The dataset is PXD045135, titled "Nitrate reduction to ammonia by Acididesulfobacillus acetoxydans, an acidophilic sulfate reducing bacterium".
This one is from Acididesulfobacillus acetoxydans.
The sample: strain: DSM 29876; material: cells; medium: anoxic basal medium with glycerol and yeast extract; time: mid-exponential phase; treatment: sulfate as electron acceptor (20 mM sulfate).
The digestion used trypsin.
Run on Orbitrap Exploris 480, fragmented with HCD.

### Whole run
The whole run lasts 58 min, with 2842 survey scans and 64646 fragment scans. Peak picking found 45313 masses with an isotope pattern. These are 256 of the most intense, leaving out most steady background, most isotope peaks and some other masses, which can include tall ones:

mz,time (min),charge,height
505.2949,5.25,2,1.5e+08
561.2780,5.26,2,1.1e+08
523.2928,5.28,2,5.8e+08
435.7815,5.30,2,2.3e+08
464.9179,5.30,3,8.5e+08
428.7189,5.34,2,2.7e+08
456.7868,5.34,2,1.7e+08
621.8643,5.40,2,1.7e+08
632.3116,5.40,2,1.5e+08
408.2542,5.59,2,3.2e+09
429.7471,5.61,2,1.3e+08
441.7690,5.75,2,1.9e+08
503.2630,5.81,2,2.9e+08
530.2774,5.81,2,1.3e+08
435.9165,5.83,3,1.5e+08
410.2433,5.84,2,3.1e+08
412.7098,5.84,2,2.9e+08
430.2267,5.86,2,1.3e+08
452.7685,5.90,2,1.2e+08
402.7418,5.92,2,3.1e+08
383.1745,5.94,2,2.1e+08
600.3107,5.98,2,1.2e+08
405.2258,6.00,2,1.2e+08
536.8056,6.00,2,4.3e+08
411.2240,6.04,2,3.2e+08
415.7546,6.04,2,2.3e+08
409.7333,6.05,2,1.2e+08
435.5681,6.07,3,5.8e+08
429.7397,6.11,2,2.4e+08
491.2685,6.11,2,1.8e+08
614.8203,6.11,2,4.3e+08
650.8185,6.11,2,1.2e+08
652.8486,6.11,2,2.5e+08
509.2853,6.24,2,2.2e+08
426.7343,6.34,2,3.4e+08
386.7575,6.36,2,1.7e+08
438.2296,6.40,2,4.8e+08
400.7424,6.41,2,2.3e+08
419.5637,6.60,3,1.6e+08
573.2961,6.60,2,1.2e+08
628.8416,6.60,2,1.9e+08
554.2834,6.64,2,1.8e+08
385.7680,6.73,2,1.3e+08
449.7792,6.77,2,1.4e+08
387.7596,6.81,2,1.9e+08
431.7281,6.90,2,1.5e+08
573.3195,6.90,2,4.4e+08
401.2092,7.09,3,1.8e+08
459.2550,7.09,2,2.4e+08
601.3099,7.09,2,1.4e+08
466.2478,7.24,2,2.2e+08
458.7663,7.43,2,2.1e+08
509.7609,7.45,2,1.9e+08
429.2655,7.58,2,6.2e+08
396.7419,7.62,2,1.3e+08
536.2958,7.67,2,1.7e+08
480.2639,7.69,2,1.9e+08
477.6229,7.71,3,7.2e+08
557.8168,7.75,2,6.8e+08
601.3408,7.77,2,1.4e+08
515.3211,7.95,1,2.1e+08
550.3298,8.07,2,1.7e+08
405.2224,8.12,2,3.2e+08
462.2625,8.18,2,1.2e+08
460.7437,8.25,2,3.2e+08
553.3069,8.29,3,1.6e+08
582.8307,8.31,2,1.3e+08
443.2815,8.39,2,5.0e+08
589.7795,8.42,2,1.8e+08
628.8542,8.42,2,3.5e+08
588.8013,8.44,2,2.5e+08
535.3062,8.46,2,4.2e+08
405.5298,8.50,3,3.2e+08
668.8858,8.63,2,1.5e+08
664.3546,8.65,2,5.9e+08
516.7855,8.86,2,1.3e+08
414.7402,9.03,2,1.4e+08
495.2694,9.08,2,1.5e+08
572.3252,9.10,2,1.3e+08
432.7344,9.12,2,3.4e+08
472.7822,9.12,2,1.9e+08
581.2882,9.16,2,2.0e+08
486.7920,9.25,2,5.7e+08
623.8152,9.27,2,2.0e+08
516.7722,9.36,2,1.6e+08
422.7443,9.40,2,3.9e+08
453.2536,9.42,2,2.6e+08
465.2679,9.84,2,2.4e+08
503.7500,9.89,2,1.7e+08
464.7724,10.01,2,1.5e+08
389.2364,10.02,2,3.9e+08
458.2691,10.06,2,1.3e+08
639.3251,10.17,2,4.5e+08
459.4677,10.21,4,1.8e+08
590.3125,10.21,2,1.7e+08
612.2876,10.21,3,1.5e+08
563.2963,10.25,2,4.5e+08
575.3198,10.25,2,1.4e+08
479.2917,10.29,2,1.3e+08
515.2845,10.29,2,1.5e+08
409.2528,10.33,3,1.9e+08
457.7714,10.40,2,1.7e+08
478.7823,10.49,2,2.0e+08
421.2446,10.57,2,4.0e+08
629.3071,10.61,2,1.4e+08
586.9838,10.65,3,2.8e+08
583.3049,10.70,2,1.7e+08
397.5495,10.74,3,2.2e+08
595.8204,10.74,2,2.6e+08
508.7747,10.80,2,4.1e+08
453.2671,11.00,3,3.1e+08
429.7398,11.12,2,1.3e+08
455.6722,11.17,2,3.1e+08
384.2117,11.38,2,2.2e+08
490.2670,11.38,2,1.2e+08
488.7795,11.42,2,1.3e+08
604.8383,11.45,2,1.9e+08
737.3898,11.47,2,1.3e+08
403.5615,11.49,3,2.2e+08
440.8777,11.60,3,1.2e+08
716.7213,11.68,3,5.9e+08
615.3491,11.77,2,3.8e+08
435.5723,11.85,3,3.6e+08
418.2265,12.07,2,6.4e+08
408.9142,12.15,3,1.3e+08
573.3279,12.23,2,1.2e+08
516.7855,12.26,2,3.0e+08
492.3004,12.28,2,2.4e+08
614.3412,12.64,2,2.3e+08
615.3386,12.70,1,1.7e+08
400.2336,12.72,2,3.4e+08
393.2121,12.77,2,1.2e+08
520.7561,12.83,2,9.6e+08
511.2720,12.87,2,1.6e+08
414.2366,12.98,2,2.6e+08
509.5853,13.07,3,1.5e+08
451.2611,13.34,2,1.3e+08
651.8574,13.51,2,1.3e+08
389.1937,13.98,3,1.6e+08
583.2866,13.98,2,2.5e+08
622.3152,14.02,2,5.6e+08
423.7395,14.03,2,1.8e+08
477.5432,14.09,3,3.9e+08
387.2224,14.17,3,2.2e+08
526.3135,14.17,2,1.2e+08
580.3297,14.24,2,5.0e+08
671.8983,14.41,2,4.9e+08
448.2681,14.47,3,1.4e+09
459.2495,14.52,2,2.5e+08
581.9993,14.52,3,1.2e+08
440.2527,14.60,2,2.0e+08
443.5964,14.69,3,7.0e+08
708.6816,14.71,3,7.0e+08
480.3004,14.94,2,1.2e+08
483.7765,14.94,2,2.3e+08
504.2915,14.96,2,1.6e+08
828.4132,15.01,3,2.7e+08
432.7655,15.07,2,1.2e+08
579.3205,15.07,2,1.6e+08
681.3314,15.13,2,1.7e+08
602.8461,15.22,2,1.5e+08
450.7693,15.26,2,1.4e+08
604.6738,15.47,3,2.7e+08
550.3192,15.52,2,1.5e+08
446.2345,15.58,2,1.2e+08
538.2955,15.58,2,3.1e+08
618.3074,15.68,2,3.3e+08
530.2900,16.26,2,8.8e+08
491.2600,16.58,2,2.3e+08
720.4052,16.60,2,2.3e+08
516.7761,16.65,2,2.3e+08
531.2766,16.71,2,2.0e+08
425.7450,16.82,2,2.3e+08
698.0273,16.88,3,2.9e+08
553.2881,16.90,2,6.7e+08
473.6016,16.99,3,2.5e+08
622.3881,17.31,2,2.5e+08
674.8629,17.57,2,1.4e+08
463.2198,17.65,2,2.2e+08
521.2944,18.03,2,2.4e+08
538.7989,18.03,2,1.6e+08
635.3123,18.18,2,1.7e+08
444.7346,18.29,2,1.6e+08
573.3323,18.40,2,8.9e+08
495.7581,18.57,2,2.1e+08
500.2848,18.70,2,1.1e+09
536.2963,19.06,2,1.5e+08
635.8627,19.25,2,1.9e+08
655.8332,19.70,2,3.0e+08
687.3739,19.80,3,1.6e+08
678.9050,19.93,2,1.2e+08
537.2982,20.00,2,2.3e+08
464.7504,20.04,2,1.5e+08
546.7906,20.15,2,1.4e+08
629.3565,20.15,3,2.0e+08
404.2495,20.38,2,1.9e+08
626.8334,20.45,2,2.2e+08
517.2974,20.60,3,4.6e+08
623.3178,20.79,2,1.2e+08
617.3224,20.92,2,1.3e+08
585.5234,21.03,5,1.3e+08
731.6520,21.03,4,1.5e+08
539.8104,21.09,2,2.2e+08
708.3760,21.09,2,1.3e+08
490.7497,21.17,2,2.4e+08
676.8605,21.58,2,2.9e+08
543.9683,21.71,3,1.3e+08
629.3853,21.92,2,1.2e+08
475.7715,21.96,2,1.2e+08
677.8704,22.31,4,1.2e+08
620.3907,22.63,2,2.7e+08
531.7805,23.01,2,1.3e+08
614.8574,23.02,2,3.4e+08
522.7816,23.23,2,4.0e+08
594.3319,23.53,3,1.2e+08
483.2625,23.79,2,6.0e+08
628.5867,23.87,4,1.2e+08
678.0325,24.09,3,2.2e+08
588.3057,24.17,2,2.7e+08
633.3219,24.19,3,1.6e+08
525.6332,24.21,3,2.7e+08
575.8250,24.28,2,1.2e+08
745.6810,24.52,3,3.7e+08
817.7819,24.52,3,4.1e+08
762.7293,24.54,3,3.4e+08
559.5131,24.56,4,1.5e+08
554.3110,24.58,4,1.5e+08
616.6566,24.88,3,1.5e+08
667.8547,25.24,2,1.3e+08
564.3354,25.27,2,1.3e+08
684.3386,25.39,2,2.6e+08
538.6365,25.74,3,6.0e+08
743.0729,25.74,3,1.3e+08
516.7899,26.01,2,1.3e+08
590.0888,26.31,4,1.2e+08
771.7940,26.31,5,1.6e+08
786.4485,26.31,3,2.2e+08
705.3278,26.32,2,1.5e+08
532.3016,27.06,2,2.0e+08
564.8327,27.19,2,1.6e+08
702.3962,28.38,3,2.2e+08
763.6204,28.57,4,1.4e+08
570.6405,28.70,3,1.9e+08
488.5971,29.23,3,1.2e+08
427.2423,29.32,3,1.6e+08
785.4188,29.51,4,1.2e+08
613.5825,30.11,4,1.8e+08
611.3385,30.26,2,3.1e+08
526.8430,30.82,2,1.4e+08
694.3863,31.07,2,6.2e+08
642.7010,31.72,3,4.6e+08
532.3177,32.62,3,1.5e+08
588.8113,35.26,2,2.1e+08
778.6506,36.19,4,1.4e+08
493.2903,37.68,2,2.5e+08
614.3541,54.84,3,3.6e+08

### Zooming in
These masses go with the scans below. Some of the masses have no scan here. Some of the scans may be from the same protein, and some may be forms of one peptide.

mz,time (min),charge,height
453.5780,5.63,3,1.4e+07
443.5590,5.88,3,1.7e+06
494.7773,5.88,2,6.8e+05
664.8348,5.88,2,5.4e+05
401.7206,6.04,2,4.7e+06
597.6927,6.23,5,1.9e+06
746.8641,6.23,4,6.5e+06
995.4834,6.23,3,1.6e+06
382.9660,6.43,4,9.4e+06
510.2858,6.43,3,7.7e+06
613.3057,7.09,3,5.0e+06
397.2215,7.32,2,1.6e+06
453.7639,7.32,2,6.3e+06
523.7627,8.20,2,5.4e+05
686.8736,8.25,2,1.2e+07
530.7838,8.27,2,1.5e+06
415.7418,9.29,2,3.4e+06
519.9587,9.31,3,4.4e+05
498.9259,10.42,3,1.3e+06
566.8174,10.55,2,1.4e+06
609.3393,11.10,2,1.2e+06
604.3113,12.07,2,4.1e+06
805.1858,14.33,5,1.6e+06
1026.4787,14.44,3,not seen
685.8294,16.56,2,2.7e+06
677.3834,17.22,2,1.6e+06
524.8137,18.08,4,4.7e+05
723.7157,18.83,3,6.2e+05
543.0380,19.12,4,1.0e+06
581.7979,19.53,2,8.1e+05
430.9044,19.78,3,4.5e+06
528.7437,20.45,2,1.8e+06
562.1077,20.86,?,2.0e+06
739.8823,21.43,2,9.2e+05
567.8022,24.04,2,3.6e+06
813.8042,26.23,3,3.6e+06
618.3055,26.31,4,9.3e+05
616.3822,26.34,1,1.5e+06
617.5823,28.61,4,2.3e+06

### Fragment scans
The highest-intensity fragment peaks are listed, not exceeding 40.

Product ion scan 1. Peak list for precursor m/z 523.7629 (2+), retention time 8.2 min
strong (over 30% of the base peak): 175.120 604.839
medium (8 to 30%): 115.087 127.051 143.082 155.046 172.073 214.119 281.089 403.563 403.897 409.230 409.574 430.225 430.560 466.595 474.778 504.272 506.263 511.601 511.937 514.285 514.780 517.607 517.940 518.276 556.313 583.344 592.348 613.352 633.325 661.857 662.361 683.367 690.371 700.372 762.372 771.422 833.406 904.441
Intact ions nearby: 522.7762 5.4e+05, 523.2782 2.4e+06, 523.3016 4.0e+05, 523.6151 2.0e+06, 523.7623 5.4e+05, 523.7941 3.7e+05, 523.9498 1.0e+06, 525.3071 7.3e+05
Peak labels:
175.120,y1
633.325,y5
762.372,y6
833.406,y7
904.441,y8
143.082,b2
214.119,b3
115.087,a2
Best hit: AAAAESEELR 99%

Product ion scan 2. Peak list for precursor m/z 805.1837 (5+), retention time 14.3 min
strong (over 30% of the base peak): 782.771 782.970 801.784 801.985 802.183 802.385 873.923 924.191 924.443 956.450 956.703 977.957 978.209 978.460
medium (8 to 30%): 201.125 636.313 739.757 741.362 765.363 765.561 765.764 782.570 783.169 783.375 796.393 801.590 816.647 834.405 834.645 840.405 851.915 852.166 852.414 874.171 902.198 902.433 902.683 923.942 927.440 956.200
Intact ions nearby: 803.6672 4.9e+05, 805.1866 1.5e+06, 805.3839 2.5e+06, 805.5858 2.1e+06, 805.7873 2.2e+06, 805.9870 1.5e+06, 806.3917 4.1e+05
Peak labels:
636.313,y5
783.375,y6
840.405,y7
927.440,y8
741.362,y13²⁺
782.570,y39⁵⁺
201.125,b2
796.393,y14-H2O²⁺
873.923,y16-NH3²⁺
977.957,b21-NH3²⁺
801.590,precursor-H2O⁵⁺
801.784,precursor-NH3⁵⁺
782.771,y39⁵⁺+i
782.970,y39⁵⁺+2i
783.169,y39⁵⁺+3i
801.985,precursor-NH3⁵⁺+i
802.183,precursor-NH3⁵⁺+2i
802.385,precursor-NH3⁵⁺+3i
978.460,b21-NH3²⁺+i
Best hit: ISESNSAAGKAEGSGRPAEDGESAGPKPAEKESGFNAFER 60% / something unlisted 40%

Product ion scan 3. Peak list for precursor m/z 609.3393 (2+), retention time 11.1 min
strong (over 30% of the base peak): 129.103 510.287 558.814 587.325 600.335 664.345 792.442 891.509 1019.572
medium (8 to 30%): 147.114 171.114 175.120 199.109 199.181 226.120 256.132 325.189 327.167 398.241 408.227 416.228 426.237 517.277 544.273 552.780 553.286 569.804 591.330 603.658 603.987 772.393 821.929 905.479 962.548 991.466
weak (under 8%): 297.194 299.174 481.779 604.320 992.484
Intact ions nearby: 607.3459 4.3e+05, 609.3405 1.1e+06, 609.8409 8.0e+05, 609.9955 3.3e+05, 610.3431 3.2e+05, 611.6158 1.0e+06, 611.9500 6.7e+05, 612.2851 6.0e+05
Peak labels:
175.120,y1
416.228,y4
517.277,y5
664.345,y6
792.442,y7
891.509,y8
962.548,y9
481.779,y9²⁺
1019.572,y10
510.287,y10²⁺
558.814,y11²⁺
199.109,b2
256.132,b3
327.167,b4
426.237,b5
408.227,b5-H2O
171.114,a2
299.174,a4
398.241,a5
600.335,precursor-H2O²⁺
226.120,internal-PGA
325.189,internal-PGAV
Best hit: TPGAVKFTGPSR 99%

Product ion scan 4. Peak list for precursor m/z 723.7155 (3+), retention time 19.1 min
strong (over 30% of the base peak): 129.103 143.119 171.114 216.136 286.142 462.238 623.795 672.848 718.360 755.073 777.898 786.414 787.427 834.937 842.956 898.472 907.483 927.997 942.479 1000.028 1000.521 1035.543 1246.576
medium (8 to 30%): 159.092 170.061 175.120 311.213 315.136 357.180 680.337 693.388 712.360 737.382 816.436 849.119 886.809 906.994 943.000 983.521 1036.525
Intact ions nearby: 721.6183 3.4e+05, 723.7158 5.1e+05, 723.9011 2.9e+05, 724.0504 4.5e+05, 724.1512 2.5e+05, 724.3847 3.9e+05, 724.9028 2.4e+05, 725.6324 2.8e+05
Peak labels:
175.120,y1
693.388,y5
672.848,y11²⁺
786.414,y13²⁺
842.956,y14²⁺
906.994,y15²⁺
1000.028,y17²⁺
1035.543,y18²⁺
171.114,b2
286.142,b3
357.180,b4
777.898,y13-NH3²⁺
898.472,y15-NH3²⁺
143.119,a2
462.238,internal-EKGF
159.092,imm. W
1000.521,y17²⁺+i
Best hit: VADAQIQVADAHEKGFWKR 99%

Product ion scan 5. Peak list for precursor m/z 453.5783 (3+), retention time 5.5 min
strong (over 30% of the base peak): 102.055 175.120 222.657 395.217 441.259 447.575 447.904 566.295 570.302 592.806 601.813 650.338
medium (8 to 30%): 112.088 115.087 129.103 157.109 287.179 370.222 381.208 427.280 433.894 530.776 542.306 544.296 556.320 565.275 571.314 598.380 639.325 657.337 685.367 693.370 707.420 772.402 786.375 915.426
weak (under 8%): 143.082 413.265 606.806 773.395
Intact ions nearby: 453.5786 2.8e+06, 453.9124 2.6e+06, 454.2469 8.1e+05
Peak labels:
175.120,y1
222.657,y3²⁺
287.179,y4²⁺
395.217,y6²⁺
530.776,y9²⁺
566.295,y10²⁺
601.813,y11²⁺
370.222,b4
441.259,b5
570.302,b6
657.337,b7
786.375,b8
915.426,b9
592.806,b11²⁺
157.109,y1-H2O
427.280,y3-NH3
556.320,y4-NH3
685.367,y5-NH3
772.402,y6-NH3
639.325,b7-H2O
413.265,a5
542.306,a6
447.575,precursor-H2O³⁺
447.904,precursor-NH3³⁺
115.087,internal-AA-CO
143.082,internal-AA
102.055,imm. E
112.088,imm. R-NH3
Best hit: RAAAAESEELRR 99%

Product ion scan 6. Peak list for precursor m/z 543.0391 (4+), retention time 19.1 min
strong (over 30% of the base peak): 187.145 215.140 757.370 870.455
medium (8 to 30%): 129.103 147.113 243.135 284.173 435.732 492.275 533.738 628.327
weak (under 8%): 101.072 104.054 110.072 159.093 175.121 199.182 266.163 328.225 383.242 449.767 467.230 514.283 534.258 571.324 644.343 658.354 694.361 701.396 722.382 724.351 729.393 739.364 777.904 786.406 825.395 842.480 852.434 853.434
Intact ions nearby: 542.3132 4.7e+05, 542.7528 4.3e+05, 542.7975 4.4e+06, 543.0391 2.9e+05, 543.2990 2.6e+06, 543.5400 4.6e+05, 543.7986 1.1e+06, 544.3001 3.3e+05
Peak labels:
175.121,y1
722.382,y12²⁺
786.406,y13²⁺
628.327,y10-H2O²⁺
777.904,y13-NH3²⁺
467.230,b5-H2O
101.072,imm. Q
110.072,imm. H
159.093,imm. W
Best hit: VADAQIQVADAHEKGFWKR 60% / something unlisted 40%
Further peaks fit a co-eluting peptide: TLLENMVHK (2+, m/z 542.80): y1 147.113, b2 215.140, y2 284.173, b3 328.225, y3 383.242, y4 514.283, y6 757.370, y7 870.455

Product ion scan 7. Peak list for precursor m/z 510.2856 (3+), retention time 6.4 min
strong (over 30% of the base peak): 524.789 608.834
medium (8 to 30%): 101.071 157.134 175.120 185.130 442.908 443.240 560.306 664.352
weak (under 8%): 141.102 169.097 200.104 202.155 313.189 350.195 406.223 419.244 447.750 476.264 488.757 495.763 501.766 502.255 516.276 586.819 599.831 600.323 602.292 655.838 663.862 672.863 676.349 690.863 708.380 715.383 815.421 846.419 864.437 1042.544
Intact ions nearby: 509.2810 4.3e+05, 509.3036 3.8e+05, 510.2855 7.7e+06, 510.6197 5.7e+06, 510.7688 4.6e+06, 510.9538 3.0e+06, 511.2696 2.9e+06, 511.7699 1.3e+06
Peak labels:
175.120,y1
447.750,y7²⁺
476.264,y8²⁺
524.789,y9²⁺
560.306,y10²⁺
608.834,y11²⁺
406.223,y11³⁺
672.863,y12²⁺
708.380,y13²⁺
185.130,b2
313.189,b3
516.276,y9-NH3²⁺
599.831,y11-H2O²⁺
600.323,y11-NH3²⁺
663.862,y12-H2O²⁺
664.352,y12-NH3²⁺
715.383,b8-NH3
157.134,a2
141.102,internal-PA-CO
169.097,internal-PA
200.104,internal-AQ
101.071,imm. Q
Best hit: LAQPAPGPHEVTRR 99%
Further peaks fit a co-eluting peptide: STRQELMR (2+, m/z 510.77): y3 419.244, b5 602.292, y5 676.349, b7 846.419

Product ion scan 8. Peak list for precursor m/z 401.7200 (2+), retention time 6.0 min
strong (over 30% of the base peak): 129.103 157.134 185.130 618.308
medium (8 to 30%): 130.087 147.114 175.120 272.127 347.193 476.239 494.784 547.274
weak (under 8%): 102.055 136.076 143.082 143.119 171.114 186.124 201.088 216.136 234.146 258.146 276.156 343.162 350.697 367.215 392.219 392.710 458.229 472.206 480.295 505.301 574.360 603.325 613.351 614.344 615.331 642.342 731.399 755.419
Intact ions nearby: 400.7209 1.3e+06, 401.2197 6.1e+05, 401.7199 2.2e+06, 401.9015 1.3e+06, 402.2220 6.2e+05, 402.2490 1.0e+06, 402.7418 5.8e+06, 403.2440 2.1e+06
Peak labels:
147.114,y1
276.156,y2
347.193,y3
476.239,y4
547.274,y5
618.308,y6
731.399,y7
185.130,b2
129.103,y1-H2O
130.087,y1-NH3
258.146,y2-H2O
458.229,y4-H2O
157.134,a2
392.710,precursor-H2O²⁺
143.082,internal-AA
201.088,internal-AE
272.127,internal-AAE
343.162,internal-AAEA
102.055,imm. E
Best hit: ALAAEAEK 99%

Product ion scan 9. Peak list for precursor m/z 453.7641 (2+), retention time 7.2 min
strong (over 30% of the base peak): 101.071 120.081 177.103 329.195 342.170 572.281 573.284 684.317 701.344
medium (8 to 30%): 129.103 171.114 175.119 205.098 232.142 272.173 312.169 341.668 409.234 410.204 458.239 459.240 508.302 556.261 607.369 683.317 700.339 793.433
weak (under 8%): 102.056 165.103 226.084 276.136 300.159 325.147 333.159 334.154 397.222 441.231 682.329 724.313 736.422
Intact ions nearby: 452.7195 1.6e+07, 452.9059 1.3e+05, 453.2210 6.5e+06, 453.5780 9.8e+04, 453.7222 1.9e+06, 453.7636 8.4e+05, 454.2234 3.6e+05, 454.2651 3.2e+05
Peak labels:
175.119,y1
272.173,y2
409.234,y3
508.302,y4
607.369,y5
736.422,y6
793.433,y7
397.222,y7²⁺
171.114,b2
300.159,b3
102.056,imm. E
Best hit: LGEVVHPR 90%
Further peaks fit a co-eluting peptide: GFQNEPGR (2+, m/z 452.72): b2 205.098, y2 232.142, y3 329.195, b3 333.159, y4 458.239, y5 572.281, y6 700.339

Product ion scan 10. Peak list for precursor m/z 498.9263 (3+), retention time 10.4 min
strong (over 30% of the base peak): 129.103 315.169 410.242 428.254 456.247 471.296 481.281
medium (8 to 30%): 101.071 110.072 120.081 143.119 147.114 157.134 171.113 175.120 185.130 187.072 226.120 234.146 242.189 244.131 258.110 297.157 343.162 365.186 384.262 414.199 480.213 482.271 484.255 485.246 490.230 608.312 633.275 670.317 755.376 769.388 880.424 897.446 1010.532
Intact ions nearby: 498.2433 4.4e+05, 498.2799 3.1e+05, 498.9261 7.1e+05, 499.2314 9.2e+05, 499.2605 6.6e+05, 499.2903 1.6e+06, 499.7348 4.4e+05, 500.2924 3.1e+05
Peak labels:
147.114,y1
484.255,y4
670.317,y6
769.388,y7
897.446,y8
1010.532,y9
171.113,b2
129.103,y1-H2O
880.424,y8-NH3
143.119,a2
101.071,imm. Q
110.072,imm. H
Best hit: VADAQIQVADAHEK 99%

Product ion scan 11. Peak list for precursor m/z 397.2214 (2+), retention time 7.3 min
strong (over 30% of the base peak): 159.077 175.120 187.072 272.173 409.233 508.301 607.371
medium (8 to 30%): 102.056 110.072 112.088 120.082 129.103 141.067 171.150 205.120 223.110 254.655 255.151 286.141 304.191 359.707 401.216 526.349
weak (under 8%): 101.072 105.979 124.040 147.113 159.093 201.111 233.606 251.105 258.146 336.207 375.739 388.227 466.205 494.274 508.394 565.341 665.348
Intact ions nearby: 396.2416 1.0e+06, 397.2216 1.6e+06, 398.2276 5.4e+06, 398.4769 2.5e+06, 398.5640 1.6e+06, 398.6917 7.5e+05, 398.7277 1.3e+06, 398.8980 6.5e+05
Compared with scan 9, the neutral mass is about 113.09 Da lighter. The two peak together, so the shorter may have broken off the longer in the ion source. Shared peaks include that scan's y1, y2, y3, y4 and y5. Moved by the same mass: that scan's b3 to 187.072 (b2 here).
Peak labels:
175.120,y1
272.173,y2
409.233,y3
508.301,y4
254.655,y4²⁺
607.371,y5
304.191,y5²⁺
187.072,b2
286.141,b3
359.707,y6-H2O²⁺
159.077,a2
258.146,a3
336.207,internal-VVH
102.056,imm. E
110.072,imm. H
112.088,imm. R-NH3
Best hit: GEVVHPR 98%

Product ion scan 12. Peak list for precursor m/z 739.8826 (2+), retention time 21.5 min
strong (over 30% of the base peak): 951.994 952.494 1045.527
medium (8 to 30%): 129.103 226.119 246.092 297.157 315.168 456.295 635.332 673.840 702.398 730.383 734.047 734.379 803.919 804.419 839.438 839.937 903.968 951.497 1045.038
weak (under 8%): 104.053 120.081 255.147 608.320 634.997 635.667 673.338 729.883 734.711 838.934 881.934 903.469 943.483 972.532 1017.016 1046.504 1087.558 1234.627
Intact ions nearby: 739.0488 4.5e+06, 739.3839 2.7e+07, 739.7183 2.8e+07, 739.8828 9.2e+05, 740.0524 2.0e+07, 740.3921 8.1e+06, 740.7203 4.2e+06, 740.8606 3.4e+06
Peak labels:
1046.504,b9
129.103,y1-H2O
120.081,imm. F
Best hit: FAQENITEIGSAAK 50% / something unlisted 50%

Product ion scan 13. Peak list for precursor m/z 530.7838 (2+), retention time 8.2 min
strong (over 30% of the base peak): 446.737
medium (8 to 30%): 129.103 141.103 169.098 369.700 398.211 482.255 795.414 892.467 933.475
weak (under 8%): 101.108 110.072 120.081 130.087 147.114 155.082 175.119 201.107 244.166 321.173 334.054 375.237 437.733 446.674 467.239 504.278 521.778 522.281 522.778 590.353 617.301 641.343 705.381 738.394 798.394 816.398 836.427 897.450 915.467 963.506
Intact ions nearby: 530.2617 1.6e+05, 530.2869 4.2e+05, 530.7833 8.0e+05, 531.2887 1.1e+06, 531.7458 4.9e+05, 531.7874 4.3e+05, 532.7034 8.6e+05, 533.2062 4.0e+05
Peak labels:
175.119,y1
375.237,y3
504.278,y4
641.343,y5
321.173,y5²⁺
738.394,y6
369.700,y6²⁺
795.414,y7
398.211,y7²⁺
892.467,y8
446.737,y8²⁺
963.506,y9
482.255,y9²⁺
169.098,b2
437.733,y8-H2O²⁺
141.103,a2
521.778,precursor-H2O²⁺
155.082,internal-PG
110.072,imm. H
Best hit: PAPGPHEVTR 99%

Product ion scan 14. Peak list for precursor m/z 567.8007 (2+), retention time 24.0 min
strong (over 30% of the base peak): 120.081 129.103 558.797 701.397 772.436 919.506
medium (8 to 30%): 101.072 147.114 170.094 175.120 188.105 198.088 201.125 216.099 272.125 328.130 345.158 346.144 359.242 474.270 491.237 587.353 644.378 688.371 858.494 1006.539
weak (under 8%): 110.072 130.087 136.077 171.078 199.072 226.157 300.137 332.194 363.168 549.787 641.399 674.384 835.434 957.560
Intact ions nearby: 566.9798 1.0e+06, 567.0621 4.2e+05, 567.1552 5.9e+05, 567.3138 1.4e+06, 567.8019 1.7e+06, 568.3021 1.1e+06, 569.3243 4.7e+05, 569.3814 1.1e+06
Peak labels:
175.120,y1
359.242,y3
474.270,y4
587.353,y5
644.378,y6
701.397,y7
772.436,y8
919.506,y9
1006.539,y10
216.099,b2
363.168,b3
198.088,b2-H2O
199.072,b2-NH3
345.158,b3-H2O
346.144,b3-NH3
101.072,a1
188.105,a2
558.797,precursor-H2O²⁺
120.081,imm. F
Best hit: QSFAGGLDAIR 99%

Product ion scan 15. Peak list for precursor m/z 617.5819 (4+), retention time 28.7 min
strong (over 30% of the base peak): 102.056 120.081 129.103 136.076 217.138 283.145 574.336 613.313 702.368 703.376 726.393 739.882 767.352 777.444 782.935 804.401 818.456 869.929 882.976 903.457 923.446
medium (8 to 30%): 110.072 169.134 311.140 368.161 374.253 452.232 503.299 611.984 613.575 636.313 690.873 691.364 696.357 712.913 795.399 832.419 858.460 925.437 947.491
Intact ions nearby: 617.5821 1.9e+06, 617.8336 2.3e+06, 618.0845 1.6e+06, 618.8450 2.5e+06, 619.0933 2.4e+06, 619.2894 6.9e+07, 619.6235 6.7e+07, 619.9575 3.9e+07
Peak labels:
374.253,y3
503.299,y4
574.336,y5
703.376,y6
832.419,y7
903.457,y8
452.232,y8²⁺
613.313,b6
726.393,b7
690.873,b12²⁺
782.935,b14²⁺
818.456,b15²⁺
882.976,b16²⁺
947.491,b17²⁺
102.056,imm. E
Best hit: RANAAEIEQLRQAIAEEAEKAR 90%
Further peaks fit a co-eluting peptide: FYGVMEGQFR (2+, m/z 617.29): b2 311.140, b3 368.161, y5 636.313, y6 767.352, y8 923.446

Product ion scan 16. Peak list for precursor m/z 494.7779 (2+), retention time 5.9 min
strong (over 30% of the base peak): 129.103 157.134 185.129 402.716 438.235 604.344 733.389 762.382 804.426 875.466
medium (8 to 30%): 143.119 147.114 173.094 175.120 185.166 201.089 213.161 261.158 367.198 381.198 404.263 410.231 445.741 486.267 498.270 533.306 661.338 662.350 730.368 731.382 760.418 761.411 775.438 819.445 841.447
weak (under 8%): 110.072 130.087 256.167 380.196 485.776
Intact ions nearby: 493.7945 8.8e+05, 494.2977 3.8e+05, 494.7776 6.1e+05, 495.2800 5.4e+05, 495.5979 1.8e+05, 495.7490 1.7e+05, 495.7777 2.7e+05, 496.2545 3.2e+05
Peak labels:
175.120,y1
404.263,y3
533.306,y4
604.344,y5
733.389,y6
367.198,y6²⁺
804.426,y7
402.716,y7²⁺
875.466,y8
438.235,y8²⁺
185.129,b2
256.167,b3
157.134,a2
485.776,precursor-H2O²⁺
486.267,precursor-NH3²⁺
173.094,internal-AE-CO
201.089,internal-AE
Best hit: LAAEAEKTR 99%

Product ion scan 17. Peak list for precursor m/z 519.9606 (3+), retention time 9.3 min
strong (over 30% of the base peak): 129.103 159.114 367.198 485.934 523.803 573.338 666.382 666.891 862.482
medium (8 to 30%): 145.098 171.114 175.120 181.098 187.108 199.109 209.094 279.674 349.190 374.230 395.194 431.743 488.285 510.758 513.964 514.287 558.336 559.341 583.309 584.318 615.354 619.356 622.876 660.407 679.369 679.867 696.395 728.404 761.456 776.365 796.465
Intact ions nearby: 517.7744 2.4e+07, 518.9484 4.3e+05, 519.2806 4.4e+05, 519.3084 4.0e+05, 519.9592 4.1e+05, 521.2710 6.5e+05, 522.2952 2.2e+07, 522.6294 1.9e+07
Peak labels:
175.120,y1
619.356,y5
374.230,y6²⁺
862.482,y7
431.743,y7²⁺
488.285,y8²⁺
523.803,y9²⁺
573.338,y10²⁺
622.876,y11²⁺
583.309,b6
696.395,b7
209.094,b2-H2O
395.194,b4-H2O
199.109,a2
514.287,precursor-NH3³⁺
159.114,internal-SV-CO
171.114,internal-VA
187.108,internal-SV
Best hit: EPSVVAIDKTTNKR 99%

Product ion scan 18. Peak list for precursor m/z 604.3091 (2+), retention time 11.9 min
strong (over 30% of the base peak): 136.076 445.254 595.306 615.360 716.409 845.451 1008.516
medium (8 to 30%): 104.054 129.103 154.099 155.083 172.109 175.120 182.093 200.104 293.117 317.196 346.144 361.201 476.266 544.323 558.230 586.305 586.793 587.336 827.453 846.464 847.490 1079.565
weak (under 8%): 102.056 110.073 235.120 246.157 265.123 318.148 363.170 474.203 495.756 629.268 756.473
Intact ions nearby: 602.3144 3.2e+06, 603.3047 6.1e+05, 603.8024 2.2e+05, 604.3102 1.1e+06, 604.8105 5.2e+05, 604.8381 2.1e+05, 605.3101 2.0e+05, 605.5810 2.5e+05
Peak labels:
175.120,y1
246.157,y2
317.196,y3
445.254,y4
544.323,y5
615.360,y6
716.409,y7
845.451,y8
1008.516,y9
200.104,b2
363.170,b3
495.756,y9-H2O²⁺
182.093,b2-H2O
346.144,b3-NH3
474.203,b4-H2O
172.109,a2
595.306,precursor-H2O²⁺
293.117,internal-YE
102.056,imm. E
136.076,imm. Y
Best hit: QAYETAVQAAR 99%

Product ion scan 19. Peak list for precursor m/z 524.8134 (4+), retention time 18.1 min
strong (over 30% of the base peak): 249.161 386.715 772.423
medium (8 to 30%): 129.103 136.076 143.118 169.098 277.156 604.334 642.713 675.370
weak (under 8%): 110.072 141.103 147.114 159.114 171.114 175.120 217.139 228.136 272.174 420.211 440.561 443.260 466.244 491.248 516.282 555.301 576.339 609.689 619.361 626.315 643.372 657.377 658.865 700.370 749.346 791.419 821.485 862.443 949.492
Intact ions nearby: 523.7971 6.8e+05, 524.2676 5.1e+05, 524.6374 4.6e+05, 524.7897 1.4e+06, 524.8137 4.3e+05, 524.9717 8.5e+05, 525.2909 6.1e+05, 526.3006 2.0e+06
Peak labels:
175.120,y1
619.361,y5
609.689,y16³⁺
642.713,y17³⁺
171.114,b2
143.118,a2
Best hit: GIVLREPSVVAIDKTTNKR 60% / something unlisted 40%
Further peaks fit a co-eluting peptide: YLPALASGEK (2+, m/z 524.79): y1 147.114, b2 277.156, y4 420.211, y5 491.248, y6 604.334, y7 675.370, y8 772.423

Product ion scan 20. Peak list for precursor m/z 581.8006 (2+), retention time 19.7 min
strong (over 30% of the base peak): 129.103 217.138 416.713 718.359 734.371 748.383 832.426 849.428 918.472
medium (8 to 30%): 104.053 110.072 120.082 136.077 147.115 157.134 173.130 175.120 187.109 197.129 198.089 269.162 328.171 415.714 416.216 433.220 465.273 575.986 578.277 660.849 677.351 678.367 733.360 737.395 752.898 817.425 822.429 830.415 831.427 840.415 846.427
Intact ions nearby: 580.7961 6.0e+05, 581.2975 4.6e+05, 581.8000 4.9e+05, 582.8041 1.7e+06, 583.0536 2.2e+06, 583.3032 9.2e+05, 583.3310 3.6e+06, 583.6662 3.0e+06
Peak labels:
175.120,y1
433.220,y4
718.359,y7
918.472,y9
817.425,b8
328.171,b3-H2O
217.138,a2
104.053,imm. M
Best hit: MITVGIDSGNR 99%

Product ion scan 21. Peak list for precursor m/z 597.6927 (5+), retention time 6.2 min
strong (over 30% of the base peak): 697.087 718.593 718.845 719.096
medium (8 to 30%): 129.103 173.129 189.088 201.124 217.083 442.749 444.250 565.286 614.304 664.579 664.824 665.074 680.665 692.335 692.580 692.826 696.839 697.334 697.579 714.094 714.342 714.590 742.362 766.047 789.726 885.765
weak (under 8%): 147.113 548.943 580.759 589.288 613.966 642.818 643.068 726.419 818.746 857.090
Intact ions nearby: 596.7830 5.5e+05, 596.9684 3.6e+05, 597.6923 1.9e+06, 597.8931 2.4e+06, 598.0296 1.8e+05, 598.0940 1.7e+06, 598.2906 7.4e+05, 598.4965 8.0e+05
Peak labels:
147.113,y1
444.250,y4
726.419,y7
442.749,y9²⁺
613.966,y19³⁺
680.665,y21³⁺
742.362,y23³⁺
766.047,y24³⁺
789.726,y25³⁺
818.746,y26³⁺
885.765,y28³⁺
201.124,b2
129.103,y1-H2O
173.129,a2
614.304,y19³⁺+i
Best hit: ISESNSAAGKAEGSGRPAEDGESAGPKPAEK 90%

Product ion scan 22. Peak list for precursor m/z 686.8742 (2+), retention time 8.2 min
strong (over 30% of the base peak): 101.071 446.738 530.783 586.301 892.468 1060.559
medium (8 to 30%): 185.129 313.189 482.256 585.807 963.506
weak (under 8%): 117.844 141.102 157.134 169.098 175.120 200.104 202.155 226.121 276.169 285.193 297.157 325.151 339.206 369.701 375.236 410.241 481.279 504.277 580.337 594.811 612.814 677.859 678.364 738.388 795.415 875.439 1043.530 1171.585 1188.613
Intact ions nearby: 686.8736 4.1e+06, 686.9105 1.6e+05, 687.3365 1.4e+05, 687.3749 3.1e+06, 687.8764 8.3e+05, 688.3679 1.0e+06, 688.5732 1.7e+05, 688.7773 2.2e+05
Against scan 7, the neutral mass is about 156.10 Da lighter. Recurring here: scan 7's b2, b3 and y1. Moved by the same mass, divided by the ion's charge: that scan's y7²⁺ to 369.701 (y6²⁺ here), y9²⁺ to 446.738 (y8²⁺ here), y10²⁺ to 482.256 (y9²⁺ here), y11²⁺ to 530.783 (y10²⁺ here), y12²⁺ to 594.811 (y11²⁺ here).
Peak labels:
175.120,y1
276.169,y2
375.236,y3
504.277,y4
738.388,y6
369.701,y6²⁺
795.415,y7
892.468,y8
446.738,y8²⁺
963.506,y9
482.256,y9²⁺
1060.559,y10
530.783,y10²⁺
1188.613,y11
594.811,y11²⁺
185.129,b2
313.189,b3
410.241,b4
481.279,b5
875.439,y8-NH3
1043.530,y10-NH3
1171.585,y11-NH3
585.807,y11-H2O²⁺
586.301,y11-NH3²⁺
157.134,a2
285.193,a3
678.364,precursor-NH3²⁺
141.102,internal-PA-CO
169.098,internal-PA
200.104,internal-AQ
226.121,internal-QP
297.157,internal-AQP
101.071,imm. Q
Best hit: LAQPAPGPHEVTR 99%

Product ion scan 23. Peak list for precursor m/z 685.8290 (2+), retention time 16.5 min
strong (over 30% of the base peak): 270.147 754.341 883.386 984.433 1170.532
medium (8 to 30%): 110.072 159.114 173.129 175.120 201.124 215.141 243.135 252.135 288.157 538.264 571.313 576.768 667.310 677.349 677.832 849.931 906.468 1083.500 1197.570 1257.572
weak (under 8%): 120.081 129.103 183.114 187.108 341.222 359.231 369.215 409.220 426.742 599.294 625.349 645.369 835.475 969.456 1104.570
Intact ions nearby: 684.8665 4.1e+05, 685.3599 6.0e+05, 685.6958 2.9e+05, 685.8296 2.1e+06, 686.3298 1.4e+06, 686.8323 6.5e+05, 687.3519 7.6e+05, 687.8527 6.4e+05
Peak labels:
175.120,y1
409.220,y3
538.264,y4
667.310,y5
754.341,y6
883.386,y7
984.433,y8
1083.500,y9
1170.532,y10
1257.572,y11
201.124,b2
288.157,b3
576.768,y10-H2O²⁺
183.114,b2-H2O
270.147,b3-H2O
369.215,b4-H2O
173.129,a2
159.114,internal-SV-CO
187.108,internal-SV
120.081,imm. F
Best hit: LSSVTESEEFSR 99%

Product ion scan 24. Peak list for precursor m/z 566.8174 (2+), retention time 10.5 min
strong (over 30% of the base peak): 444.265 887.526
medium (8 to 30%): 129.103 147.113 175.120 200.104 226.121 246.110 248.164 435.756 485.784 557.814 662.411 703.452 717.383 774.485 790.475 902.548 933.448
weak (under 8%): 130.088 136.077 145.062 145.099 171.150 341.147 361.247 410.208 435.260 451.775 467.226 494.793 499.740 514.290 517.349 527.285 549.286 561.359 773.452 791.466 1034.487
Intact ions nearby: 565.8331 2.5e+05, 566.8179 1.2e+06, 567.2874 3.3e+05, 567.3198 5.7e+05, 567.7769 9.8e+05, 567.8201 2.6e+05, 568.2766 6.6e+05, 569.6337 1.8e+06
Peak labels:
147.113,y1
248.164,y2
361.247,y3
561.359,y5
662.411,y6
790.475,y7
887.526,y8
444.265,y8²⁺
494.793,y9²⁺
145.062,b2
246.110,b3
129.103,y1-H2O
130.088,y1-NH3
773.452,y7-NH3
435.260,y8-H2O²⁺
435.756,y8-NH3²⁺
485.784,y9-H2O²⁺
514.290,y10-H2O²⁺
557.814,precursor-H2O²⁺
226.121,internal-PQ
527.285,internal-PQTTV
Best hit: SGTPQTTVLTK 99%

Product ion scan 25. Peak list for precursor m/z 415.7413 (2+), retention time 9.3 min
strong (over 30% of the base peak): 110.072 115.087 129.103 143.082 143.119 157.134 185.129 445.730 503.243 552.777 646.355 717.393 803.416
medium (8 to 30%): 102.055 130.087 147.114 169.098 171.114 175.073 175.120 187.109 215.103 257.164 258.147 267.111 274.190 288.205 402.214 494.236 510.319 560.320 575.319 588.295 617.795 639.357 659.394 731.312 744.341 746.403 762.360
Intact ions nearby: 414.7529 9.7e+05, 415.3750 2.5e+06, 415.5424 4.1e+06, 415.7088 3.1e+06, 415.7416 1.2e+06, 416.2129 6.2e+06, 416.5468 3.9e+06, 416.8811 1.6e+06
Peak labels:
175.120,y1
288.205,y2
575.319,y5
646.355,y6
717.393,y7
185.129,b2
157.134,a2
102.055,imm. E
Best hit: LAAGTEIR 85% / something unlisted 15%

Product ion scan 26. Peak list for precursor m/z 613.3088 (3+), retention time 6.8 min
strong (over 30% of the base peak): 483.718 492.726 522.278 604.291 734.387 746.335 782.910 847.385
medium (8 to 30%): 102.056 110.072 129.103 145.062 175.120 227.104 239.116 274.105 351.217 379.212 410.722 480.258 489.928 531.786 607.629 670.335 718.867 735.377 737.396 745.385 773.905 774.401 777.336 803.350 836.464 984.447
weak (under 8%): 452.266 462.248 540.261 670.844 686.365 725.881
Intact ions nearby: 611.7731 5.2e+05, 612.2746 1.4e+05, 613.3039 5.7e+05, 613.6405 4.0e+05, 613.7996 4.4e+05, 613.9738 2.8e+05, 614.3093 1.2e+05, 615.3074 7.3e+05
Peak labels:
745.385,y6
734.387,y13²⁺
782.910,y14²⁺
522.278,y14³⁺
145.062,b2
274.105,b3
129.103,y1-H2O
725.881,y13-NH3²⁺
773.905,y14-H2O²⁺
774.401,y14-NH3²⁺
607.629,precursor-NH3³⁺
102.056,imm. E
Best hit: SGEPPADRSPVPDRETK 90%

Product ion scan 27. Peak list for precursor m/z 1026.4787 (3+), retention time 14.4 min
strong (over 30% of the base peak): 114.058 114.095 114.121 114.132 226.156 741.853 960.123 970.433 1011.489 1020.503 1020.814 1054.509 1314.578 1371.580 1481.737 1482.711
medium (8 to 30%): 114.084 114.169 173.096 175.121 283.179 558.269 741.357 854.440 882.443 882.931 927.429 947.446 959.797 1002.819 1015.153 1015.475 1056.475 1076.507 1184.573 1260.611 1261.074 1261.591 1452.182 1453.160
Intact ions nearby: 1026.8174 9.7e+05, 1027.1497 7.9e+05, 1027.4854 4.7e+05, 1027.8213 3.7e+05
Peak labels:
175.121,y1
927.429,y8
1056.475,y9
1184.573,y10
1481.737,y13
741.357,y13²⁺
882.443,y16²⁺
1054.509,y20²⁺
1260.611,y24²⁺
959.797,y28³⁺
558.269,b6
970.433,b10
1314.578,b14
1371.580,b15
882.931,b19²⁺
947.446,b20²⁺
1011.489,b21²⁺
1452.182,b29²⁺
173.096,a2
1020.814,precursor-NH3³⁺
283.179,internal-GPK
741.853,y13²⁺+i
960.123,y28³⁺+i
Best hit: AEGSGRPAEDGESAGPKPAEKESGFNAFER 90%

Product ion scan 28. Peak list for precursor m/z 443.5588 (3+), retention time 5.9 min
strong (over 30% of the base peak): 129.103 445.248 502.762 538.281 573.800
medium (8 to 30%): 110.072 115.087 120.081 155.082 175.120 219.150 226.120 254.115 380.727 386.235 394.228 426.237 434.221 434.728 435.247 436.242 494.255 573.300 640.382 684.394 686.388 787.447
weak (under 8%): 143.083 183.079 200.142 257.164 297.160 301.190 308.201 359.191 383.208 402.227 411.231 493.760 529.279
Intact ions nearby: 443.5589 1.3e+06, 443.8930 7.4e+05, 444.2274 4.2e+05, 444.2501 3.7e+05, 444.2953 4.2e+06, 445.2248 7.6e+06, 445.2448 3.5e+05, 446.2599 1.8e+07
Peak labels:
175.120,y1
380.727,y6²⁺
445.248,y7²⁺
502.762,y8²⁺
538.281,y9²⁺
359.191,y9³⁺
573.800,y10²⁺
183.079,b2
254.115,b3
436.242,y7-H2O²⁺
493.760,y8-H2O²⁺
529.279,y9-H2O²⁺
155.082,a2
226.120,a3
115.087,internal-AA-CO
143.083,internal-AA
Best hit: [Gln->pyro-Glu]-QAAADEAEKTRR 99%

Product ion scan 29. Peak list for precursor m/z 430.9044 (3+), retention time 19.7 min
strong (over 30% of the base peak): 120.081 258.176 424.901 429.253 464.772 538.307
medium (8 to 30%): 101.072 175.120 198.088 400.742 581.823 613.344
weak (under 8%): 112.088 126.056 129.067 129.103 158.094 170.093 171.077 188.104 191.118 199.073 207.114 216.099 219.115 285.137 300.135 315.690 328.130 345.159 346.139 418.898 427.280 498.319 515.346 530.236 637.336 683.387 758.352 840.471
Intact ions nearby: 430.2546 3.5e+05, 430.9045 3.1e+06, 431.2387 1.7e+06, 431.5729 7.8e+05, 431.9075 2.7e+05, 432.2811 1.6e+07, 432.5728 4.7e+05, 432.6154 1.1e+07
Against scan 14, this peptide measures about 156.10 Da heavier. Shared peaks include that scan's b2 and y1. Shifted by that mass: that scan's y3 to 515.346 (y4 here).
Peak labels:
175.120,y1
515.346,y4
258.176,y4²⁺
315.690,y5²⁺
400.742,y7²⁺
429.253,y8²⁺
464.772,y9²⁺
538.307,y10²⁺
581.823,y11²⁺
216.099,b2
158.094,y1-NH3
427.280,y3-NH3
498.319,y4-NH3
613.344,y5-NH3
840.471,y8-NH3
198.088,b2-H2O
199.073,b2-NH3
345.159,b3-H2O
346.139,b3-NH3
530.236,b6-H2O
758.352,b8-H2O
101.072,a1
188.104,a2
424.901,precursor-H2O³⁺
129.067,internal-AG
191.118,internal-FA-CO
219.115,internal-FA
112.088,imm. R-NH3
120.081,imm. F
Best hit: QSFAGGLDAIRR 99%

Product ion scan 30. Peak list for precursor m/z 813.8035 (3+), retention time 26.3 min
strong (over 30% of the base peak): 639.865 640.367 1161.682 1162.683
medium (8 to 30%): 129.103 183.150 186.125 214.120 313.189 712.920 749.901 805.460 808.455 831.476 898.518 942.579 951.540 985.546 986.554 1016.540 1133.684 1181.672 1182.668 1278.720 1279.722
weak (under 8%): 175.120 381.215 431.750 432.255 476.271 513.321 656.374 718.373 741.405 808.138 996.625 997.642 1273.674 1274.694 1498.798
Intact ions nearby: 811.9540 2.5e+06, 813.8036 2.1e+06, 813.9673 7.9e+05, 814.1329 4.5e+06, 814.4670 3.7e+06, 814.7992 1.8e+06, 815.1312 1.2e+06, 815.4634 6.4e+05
Peak labels:
175.120,y1
898.518,y9
985.546,y10
1181.672,y12
1278.720,y13
639.865,y13²⁺
951.540,b10
476.271,b10²⁺
1161.682,b12
431.750,b9-H2O²⁺
1133.684,a12
808.138,precursor-NH3³⁺
313.189,internal-ALQ
381.215,internal-PPVS
640.367,y13²⁺+i
1162.683,b12+i
1182.668,y12+i
1279.722,y13+i
Best hit: RALQPGVSAAPLPPVSPSAVQAAVR 90%
Further peaks fit a co-eluting peptide: KRLDSLTKPQGSLGQLEEIATR (3+, m/z 814.13): b4 513.321, y6 718.373, b8 942.579, y9 1016.540, y12 1273.674, y14 1498.798

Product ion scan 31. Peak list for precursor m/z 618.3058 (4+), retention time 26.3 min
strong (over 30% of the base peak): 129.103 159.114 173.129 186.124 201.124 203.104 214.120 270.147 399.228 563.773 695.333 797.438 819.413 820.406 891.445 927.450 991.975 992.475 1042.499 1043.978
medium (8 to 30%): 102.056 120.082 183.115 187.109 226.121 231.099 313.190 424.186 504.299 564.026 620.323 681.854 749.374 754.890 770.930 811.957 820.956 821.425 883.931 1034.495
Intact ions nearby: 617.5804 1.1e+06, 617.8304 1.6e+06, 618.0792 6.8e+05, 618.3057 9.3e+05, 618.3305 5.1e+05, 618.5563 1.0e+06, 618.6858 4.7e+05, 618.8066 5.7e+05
Peak labels:
620.323,y5
749.374,y6
820.406,y7
891.445,y8
754.890,y13²⁺
819.413,y14²⁺
883.931,y15²⁺
927.450,y16²⁺
991.975,y17²⁺
1042.499,y18²⁺
695.333,y18³⁺
201.124,b2
183.115,b2-H2O
270.147,b3-H2O
173.129,a2
159.114,internal-SV-CO
187.109,internal-SV
203.104,internal-TE-CO
231.099,internal-TE
102.056,imm. E
120.082,imm. F
992.475,y17²⁺+i
Best hit: LSSVTESEEFSRNLAAEGEKMR 99%

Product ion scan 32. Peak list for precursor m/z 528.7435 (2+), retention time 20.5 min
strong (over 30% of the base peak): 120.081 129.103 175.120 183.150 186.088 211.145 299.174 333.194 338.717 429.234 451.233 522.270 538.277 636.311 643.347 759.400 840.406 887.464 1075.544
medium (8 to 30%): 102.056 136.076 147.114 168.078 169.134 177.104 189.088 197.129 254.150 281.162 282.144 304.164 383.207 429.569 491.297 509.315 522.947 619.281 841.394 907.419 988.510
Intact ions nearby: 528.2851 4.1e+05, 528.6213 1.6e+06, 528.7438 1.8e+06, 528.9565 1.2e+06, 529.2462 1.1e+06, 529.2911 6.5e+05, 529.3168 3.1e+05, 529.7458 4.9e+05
Peak labels:
175.120,y1
304.164,y2
451.233,y3
522.270,y4
636.311,y5
840.406,y7
619.281,y5-NH3
102.056,a1
189.088,a2
120.081,imm. F
Best hit: ESGFNAFER 99%
Further peaks fit a co-eluting peptide: QGIPISTGASYKFSK (3+, m/z 528.62): y1 147.114, b2 186.088, b3 299.174, y8 887.464, y9 988.510, b11 1075.544

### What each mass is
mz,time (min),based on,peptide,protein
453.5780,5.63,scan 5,RAAAAESEELRR,"Small acid-soluble spore protein, alpha/beta-type, conserved site (A0A8S0W237)"
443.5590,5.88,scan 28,[Gln->pyro-Glu]-QAAADEAEKTRR,"Small acid-soluble spore protein, alpha/beta-type, conserved site (A0A8S0W237)"
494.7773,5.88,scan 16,LAAEAEKTR,"Small acid-soluble spore protein, alpha/beta-type, conserved site (A0A8S0W237)"
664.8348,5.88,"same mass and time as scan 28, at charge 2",[Gln->pyro-Glu]-QAAADEAEKTRR,"Small acid-soluble spore protein, alpha/beta-type, conserved site (A0A8S0W237)"
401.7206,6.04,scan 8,ALAAEAEK,"Small acid-soluble spore protein, alpha/beta-type, conserved site (A0A8S0W237)"
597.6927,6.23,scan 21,ISESNSAAGKAEGSGRPAEDGESAGPKPAEK,PRC-barrel domain protein (A0A8S0XBC6)
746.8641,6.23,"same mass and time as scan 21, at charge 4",ISESNSAAGKAEGSGRPAEDGESAGPKPAEK,PRC-barrel domain protein (A0A8S0XBC6)
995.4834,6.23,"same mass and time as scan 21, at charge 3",ISESNSAAGKAEGSGRPAEDGESAGPKPAEK,PRC-barrel domain protein (A0A8S0XBC6)
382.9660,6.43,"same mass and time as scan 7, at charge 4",LAQPAPGPHEVTRR,"Small acid-soluble spore protein, alpha/beta-type, conserved site (A0A8S0W237)"
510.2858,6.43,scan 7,LAQPAPGPHEVTRR,"Small acid-soluble spore protein, alpha/beta-type, conserved site (A0A8S0W237)"
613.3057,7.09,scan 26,SGEPPADRSPVPDRETK,"Small acid-soluble spore protein, alpha/beta-type, conserved site (A0A8S0W237)"
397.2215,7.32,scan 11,GEVVHPR,"Small acid-soluble spore protein, alpha/beta-type, conserved site (A0A8S0W237)"
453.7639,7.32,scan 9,LGEVVHPR,"Small acid-soluble spore protein, alpha/beta-type, conserved site (A0A8S0W237)"
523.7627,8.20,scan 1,AAAAESEELR,"Small acid-soluble spore protein, alpha/beta-type, conserved site (A0A8S0W237)"
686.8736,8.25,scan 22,LAQPAPGPHEVTR,"Small acid-soluble spore protein, alpha/beta-type, conserved site (A0A8S0W237)"
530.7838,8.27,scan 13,PAPGPHEVTR,"Small acid-soluble spore protein, alpha/beta-type, conserved site (A0A8S0W237)"
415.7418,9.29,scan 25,LAAGTEIR,"Small acid-soluble spore protein, alpha/beta-type, conserved site (A0A8S0W237)"
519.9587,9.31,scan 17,EPSVVAIDKTTNKR,mreB
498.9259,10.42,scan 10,VADAQIQVADAHEK,"Small acid-soluble spore protein, alpha/beta-type, conserved site (A0A8S0W237)"
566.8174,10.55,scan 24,SGTPQTTVLTK,"Small acid-soluble spore protein, alpha/beta-type, conserved site (A0A8S0W237)"
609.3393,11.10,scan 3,TPGAVKFTGPSR,CaiB/baiF CoA-transferase protein C7orf10 homolog (A0A8S0WFQ5)
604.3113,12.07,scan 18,QAYETAVQAAR,Activator of (R)-2-hydroxyglutaryl-CoA dehydratase (A0A8S0WN79)
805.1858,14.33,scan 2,ISESNSAAGKAEGSGRPAEDGESAGPKPAEKESGFNAFER (uncertain),"PRC-barrel domain protein (A0A8S0XBC6), if the peptide is right"
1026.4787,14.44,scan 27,AEGSGRPAEDGESAGPKPAEKESGFNAFER,PRC-barrel domain protein (A0A8S0XBC6)
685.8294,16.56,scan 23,LSSVTESEEFSR,"Small acid-soluble spore protein, alpha/beta-type, conserved site (A0A8S0W237)"
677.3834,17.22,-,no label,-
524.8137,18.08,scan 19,GIVLREPSVVAIDKTTNKR (uncertain),"mreB, if the peptide is right"
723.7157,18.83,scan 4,VADAQIQVADAHEKGFWKR,"Small acid-soluble spore protein, alpha/beta-type, conserved site (A0A8S0W237)"
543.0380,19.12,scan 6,VADAQIQVADAHEKGFWKR (uncertain),"Small acid-soluble spore protein, alpha/beta-type, conserved site (A0A8S0W237), if the peptide is right"
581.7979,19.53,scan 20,MITVGIDSGNR,Activator of (R)-2-hydroxyglutaryl-CoA dehydratase (A0A8S0WN79)
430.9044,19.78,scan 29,QSFAGGLDAIRR,"Small acid-soluble spore protein, alpha/beta-type, conserved site (A0A8S0W237)"
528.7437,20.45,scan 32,ESGFNAFER,PRC-barrel domain protein (A0A8S0XBC6)
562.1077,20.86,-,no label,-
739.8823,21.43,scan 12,FAQENITEIGSAAK (uncertain),"Activator of (R)-2-hydroxyglutaryl-CoA dehydratase (A0A8S0WN79), if the peptide is right"
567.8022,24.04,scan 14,QSFAGGLDAIR,"Small acid-soluble spore protein, alpha/beta-type, conserved site (A0A8S0W237)"
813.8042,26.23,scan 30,RALQPGVSAAPLPPVSPSAVQAAVR,"Small acid-soluble spore protein, alpha/beta-type, conserved site (A0A8S0W237)"
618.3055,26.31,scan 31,LSSVTESEEFSRNLAAEGEKMR,"Small acid-soluble spore protein, alpha/beta-type, conserved site (A0A8S0W237)"
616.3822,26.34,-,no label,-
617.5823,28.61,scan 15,RANAAEIEQLRQAIAEEAEKAR,"Small acid-soluble spore protein, alpha/beta-type, conserved site (A0A8S0W237)"

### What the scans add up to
- Scans 1, 4, 5, 7, 8, 9, 10, 11, 13, 14, 15, 16, 22, 23, 24, 25, 26, 28, 29, 30 and 31: 21 peptides of Small acid-soluble spore protein, alpha/beta-type, conserved site (DEACI_0550, A0A8S0W237). These scans cover residues 80-90, 142-149, 338-392, 446-486, 498-553 and 642-660 of its 663 residues. Scan 6 may belong here too.
- Scans 18 and 20: 2 peptides of Activator of (R)-2-hydroxyglutaryl-CoA dehydratase (DEACI_1597, A0A8S0WN79). These scans cover residues 1-11 and 41-51 of its 256 residues. Scan 12 may belong here too.
- Scans 21, 27 and 32: 3 peptides of PRC-barrel domain protein (DEACI_1394, A0A8S0XBC6). These scans cover residues 162-201 of its 253 residues. Scan 2 may belong here too.